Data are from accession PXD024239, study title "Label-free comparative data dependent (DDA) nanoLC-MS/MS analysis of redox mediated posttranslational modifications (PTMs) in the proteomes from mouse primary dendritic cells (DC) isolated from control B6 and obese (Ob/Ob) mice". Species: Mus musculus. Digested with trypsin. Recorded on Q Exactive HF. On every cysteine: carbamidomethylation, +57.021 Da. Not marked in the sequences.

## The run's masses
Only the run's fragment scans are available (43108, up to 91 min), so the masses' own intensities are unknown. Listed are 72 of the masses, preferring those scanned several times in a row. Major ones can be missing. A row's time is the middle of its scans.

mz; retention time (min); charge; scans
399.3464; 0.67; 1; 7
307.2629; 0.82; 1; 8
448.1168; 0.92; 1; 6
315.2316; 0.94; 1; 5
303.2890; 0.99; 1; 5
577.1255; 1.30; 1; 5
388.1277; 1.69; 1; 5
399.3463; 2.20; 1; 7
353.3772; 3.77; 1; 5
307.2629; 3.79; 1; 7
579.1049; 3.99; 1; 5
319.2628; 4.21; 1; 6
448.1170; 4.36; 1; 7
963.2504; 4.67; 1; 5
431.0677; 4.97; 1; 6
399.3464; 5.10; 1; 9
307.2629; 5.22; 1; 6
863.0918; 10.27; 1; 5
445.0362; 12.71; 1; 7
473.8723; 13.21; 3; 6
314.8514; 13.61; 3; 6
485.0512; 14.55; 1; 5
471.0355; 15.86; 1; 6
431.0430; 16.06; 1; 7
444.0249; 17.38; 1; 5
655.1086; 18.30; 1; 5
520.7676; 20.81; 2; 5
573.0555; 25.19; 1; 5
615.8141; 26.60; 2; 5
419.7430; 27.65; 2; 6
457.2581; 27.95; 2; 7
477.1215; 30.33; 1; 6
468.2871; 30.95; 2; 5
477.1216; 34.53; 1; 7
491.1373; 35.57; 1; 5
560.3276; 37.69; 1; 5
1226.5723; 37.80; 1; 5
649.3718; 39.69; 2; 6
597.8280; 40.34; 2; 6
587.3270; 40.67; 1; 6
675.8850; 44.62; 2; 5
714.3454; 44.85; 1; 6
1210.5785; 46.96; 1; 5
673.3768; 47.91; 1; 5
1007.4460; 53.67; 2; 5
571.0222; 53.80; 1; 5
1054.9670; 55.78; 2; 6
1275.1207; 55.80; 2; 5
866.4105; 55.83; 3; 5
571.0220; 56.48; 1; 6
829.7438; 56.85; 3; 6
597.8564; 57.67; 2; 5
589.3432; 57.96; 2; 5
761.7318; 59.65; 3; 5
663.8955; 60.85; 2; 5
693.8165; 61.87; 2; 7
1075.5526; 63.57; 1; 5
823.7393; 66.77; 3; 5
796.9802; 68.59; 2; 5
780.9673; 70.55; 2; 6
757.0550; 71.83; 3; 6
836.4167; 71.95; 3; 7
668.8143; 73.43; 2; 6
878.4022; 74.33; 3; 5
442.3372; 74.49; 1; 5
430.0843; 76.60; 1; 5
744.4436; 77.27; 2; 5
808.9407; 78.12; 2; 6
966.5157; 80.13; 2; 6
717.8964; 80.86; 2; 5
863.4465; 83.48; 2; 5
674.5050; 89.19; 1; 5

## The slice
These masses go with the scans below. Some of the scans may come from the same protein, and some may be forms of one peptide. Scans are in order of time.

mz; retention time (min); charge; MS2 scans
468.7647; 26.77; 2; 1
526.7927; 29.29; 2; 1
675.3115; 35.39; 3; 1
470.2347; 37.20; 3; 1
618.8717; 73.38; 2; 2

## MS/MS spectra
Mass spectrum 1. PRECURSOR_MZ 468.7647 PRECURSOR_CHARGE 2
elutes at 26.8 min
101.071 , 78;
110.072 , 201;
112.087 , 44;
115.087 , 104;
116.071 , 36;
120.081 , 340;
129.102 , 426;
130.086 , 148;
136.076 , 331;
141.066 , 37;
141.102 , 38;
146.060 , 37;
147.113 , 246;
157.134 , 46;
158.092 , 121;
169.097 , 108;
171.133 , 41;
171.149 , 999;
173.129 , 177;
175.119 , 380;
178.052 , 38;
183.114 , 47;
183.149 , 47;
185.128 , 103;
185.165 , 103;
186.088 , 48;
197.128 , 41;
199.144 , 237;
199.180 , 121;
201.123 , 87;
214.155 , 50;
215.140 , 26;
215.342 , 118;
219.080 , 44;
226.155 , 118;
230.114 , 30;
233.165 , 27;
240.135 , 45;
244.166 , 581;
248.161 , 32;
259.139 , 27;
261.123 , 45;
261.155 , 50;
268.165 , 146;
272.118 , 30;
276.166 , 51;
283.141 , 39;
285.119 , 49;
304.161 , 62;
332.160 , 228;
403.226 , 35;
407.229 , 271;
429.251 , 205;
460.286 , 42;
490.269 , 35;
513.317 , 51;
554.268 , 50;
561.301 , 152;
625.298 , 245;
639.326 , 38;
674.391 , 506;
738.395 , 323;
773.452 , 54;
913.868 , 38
Putative peptide: VVLAM(ox)YPK
ID confidence: 0.99
From: DNA replication licensing factor MCM2 (Mcm2, P97310)
Labelled peaks:
ion	m/z
a2	171.15
y2	244.17
y6-CH4SO	674.39
y1-H2O	129.10
Y immonium	136.08
y6	738.40
y3	407.23
y1	147.11
y5	625.30
b2	199.14
y5-CH4SO	561.30
y1-NH3	130.09
y2-H2O	226.16
y7-CH4SO	773.45
y4	554.27
y4-CH4SO	490.27

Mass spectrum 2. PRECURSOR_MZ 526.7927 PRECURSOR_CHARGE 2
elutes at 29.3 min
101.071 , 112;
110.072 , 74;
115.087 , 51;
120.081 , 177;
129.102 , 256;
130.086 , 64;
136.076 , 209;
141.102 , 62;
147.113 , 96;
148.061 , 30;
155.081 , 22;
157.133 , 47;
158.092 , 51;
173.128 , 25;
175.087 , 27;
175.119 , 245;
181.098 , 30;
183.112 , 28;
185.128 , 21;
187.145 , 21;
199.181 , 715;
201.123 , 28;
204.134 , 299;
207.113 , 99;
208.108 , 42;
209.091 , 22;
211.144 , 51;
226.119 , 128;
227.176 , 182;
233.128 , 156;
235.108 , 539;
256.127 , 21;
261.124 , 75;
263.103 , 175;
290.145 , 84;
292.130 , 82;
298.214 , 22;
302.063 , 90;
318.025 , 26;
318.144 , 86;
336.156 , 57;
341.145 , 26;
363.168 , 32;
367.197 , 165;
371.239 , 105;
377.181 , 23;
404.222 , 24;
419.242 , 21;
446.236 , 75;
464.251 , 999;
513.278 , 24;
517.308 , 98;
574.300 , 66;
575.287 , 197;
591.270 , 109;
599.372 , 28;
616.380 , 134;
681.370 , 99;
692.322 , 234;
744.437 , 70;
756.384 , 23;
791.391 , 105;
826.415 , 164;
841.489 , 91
Putative peptide: IIAYQPYGK
ID confidence: 0.99
From: Protein kinase C beta type (Prkcb, P68404) (or a close relative)
Labelled peaks:
ion	m/z
y4	464.25
a2	199.18
internal AY	235.11
y2	204.13
y1-H2O	129.10
Y immonium	136.08
y5-NH3	575.29
b2	227.18
y3	367.20
y7	826.42
internal PY-CO	233.13
internal QP	226.12
Q immonium	101.07
internal AY-CO	207.11
y1	147.11
internal PYG	318.14
internal YQ	292.13
internal PY	261.12
y1-NH3	130.09
internal IA-CO	157.13
internal AYQ	363.17
b3	298.21
internal IA	185.13

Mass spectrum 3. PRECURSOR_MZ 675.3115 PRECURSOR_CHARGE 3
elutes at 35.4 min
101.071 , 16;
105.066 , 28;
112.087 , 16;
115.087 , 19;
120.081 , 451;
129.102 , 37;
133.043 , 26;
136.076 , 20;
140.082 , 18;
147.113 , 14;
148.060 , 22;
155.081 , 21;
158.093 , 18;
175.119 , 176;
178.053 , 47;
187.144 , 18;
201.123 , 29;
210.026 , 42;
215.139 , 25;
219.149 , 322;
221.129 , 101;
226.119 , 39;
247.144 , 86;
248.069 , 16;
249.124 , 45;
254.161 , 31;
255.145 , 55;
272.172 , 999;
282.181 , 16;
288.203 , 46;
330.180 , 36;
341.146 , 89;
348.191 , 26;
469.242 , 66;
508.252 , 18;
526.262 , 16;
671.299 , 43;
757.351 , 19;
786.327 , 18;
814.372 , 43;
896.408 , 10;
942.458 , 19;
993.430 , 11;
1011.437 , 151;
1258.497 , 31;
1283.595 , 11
Putative peptide: FVTFSCPGADKGPASDDPR
ID confidence: 0.90
From: Protein kinase C beta type (Prkcb, P68404)
Labelled peaks:
ion	m/z
y2	272.17
F immonium	120.08
a2	219.15
y1	175.12
internal TF-CO	221.13
internal PGAD	341.15
b2	247.14
internal PGADK	469.24
y2-NH3	255.15
internal TF	249.12
y8	814.37
internal PGA	226.12
b3-H2O	330.18
y2-H2O	254.16
internal VT	201.12
C(cam) immonium	133.04
b3	348.19
internal PG	155.08
y9	942.46
y7	757.35
y1-NH3	158.09
internal SC	248.07
R-NH3 immonium	112.09
internal PGADKG	526.26
b8	896.41

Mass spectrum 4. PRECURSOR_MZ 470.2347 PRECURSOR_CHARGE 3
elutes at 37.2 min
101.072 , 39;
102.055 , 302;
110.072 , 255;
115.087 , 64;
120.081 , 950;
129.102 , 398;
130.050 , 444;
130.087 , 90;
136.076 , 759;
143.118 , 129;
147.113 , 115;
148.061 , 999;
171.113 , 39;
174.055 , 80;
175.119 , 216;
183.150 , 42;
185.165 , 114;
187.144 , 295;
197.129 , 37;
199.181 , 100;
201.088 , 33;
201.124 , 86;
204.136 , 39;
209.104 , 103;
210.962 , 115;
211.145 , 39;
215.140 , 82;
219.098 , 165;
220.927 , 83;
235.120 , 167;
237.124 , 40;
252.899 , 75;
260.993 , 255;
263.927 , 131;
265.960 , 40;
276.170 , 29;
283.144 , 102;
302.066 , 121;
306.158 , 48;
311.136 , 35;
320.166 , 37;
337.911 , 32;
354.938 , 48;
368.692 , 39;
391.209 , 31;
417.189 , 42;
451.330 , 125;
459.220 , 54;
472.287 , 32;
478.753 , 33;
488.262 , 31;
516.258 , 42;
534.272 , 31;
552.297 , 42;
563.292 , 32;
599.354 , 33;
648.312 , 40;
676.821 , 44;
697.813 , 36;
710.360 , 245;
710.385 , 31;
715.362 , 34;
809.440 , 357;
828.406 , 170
Putative peptide: FKEPHAVFYAAE
ID confidence: 0.99
From: Protein kinase C beta type (Prkcb, P68404)
Labelled peaks:
ion	m/z
y1	148.06
F immonium	120.08
Y immonium	136.08
y1-H2O	130.05
E immonium	102.06
H immonium	110.07
b6	710.36
internal PH	235.12
y2	219.10
internal AV-CO	143.12
internal HA	209.10
internal PHA	306.16
internal AV	171.11
b5(2+)	320.17
b8(2+)	478.75
y2-H2O	201.09
b2	276.17

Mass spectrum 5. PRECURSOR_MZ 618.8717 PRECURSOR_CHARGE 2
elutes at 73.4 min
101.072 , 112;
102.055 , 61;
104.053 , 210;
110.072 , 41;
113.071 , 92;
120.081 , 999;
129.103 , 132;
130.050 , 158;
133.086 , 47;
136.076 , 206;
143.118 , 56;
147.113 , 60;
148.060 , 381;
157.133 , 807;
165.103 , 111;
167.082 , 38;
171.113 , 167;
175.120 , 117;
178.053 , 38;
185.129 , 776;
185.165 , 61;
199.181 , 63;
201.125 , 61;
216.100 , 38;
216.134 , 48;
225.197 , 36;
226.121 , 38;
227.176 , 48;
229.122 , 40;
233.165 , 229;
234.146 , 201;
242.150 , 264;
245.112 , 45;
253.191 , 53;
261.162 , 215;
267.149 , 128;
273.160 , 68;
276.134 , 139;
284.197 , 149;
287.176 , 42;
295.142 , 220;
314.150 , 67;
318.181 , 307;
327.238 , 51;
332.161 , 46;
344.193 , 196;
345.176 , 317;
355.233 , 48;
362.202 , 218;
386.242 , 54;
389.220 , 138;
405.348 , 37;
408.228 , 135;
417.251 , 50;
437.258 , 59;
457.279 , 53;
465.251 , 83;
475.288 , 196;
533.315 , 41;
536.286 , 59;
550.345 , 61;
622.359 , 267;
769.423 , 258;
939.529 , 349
Putative peptide: IAIGLFFLQSK
ID confidence: 0.99
From: Protein kinase C beta type (Prkcb, P68404)
Labelled peaks:
ion	m/z
F immonium	120.08
a2	157.13
b2	185.13
y8	939.53
y3-NH3	345.18
internal GLF	318.18
y5	622.36
internal LQ	242.15
y6	769.42
internal LF-CO	233.17
internal FF	295.14
y3	362.20
internal LF	261.16
y2	234.15
y4	475.29
y3-H2O	344.19
internal IG	171.11
internal IGL	284.20
internal FLQ	389.22
internal LFF	408.23
y1-H2O	129.10
internal FF-CO	267.15
Q immonium	101.07
internal GLFF	465.25
y1	147.11
internal FFLQ	536.29
internal IG-CO	143.12
y4-H2O	457.28
a4	327.24
y2-H2O	216.13
b4	355.23
internal QS	216.10

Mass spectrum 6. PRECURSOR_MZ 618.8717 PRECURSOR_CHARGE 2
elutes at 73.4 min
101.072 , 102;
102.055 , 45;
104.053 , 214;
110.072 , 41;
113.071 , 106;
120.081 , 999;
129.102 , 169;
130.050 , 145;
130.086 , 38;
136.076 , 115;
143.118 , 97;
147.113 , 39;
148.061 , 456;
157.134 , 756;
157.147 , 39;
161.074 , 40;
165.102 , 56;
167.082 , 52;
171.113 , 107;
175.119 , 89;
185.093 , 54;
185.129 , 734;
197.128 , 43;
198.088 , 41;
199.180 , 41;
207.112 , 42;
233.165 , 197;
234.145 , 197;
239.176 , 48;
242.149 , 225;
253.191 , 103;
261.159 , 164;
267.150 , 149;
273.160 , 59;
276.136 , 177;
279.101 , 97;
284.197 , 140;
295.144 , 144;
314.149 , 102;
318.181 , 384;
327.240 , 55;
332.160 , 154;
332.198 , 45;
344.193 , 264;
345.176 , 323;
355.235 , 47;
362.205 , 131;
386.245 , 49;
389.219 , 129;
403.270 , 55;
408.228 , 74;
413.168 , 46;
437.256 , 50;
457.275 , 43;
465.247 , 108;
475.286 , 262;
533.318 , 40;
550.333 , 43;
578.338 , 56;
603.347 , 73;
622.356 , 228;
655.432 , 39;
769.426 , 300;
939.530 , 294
The same precursor as scan 5 and at about the same time. Recurring here: scan 5's b4, y1, y2, y3, y4, y5, y6 and y8.
Putative peptide: IAIGLFFLQSK
ID confidence: 0.99
From: Protein kinase C beta type (Prkcb, P68404)
Labelled peaks:
ion	m/z
F immonium	120.08
a2	157.13
b2	185.13
internal GLF	318.18
y3-NH3	345.18
y6	769.43
y8	939.53
y3-H2O	344.19
y4	475.29
y5	622.36
internal LQ	242.15
internal LF-CO	233.17
y2	234.15
y1-H2O	129.10
internal LF	261.16
internal FF-CO	267.15
internal FF	295.14
internal IGL	284.20
y3	362.21
internal FLQ	389.22
internal GLFF	465.25
internal IG	171.11
Q immonium	101.07
internal IG-CO	143.12
internal LFF	408.23
a4	327.24
b4	355.24
y4-H2O	457.28
y1	147.11
y1-NH3	130.09

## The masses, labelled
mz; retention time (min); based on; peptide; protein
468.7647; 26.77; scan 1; VVLAM(ox)YPK; Mcm2
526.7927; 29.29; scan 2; IIAYQPYGK; Prkcb (or a close relative)
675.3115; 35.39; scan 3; FVTFSCPGADKGPASDDPR; Prkcb
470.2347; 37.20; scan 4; FKEPHAVFYAAE; Prkcb
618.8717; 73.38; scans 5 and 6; IAIGLFFLQSK; Prkcb

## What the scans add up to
- Scans 2, 3, 4, 5 and 6: 4 peptides of Protein kinase C beta type (Prkcb, P68404). These scans cover residues 81-99, 438-460 and 512-520 of its 671 residues. 1 of the peptides could also come from a close relative.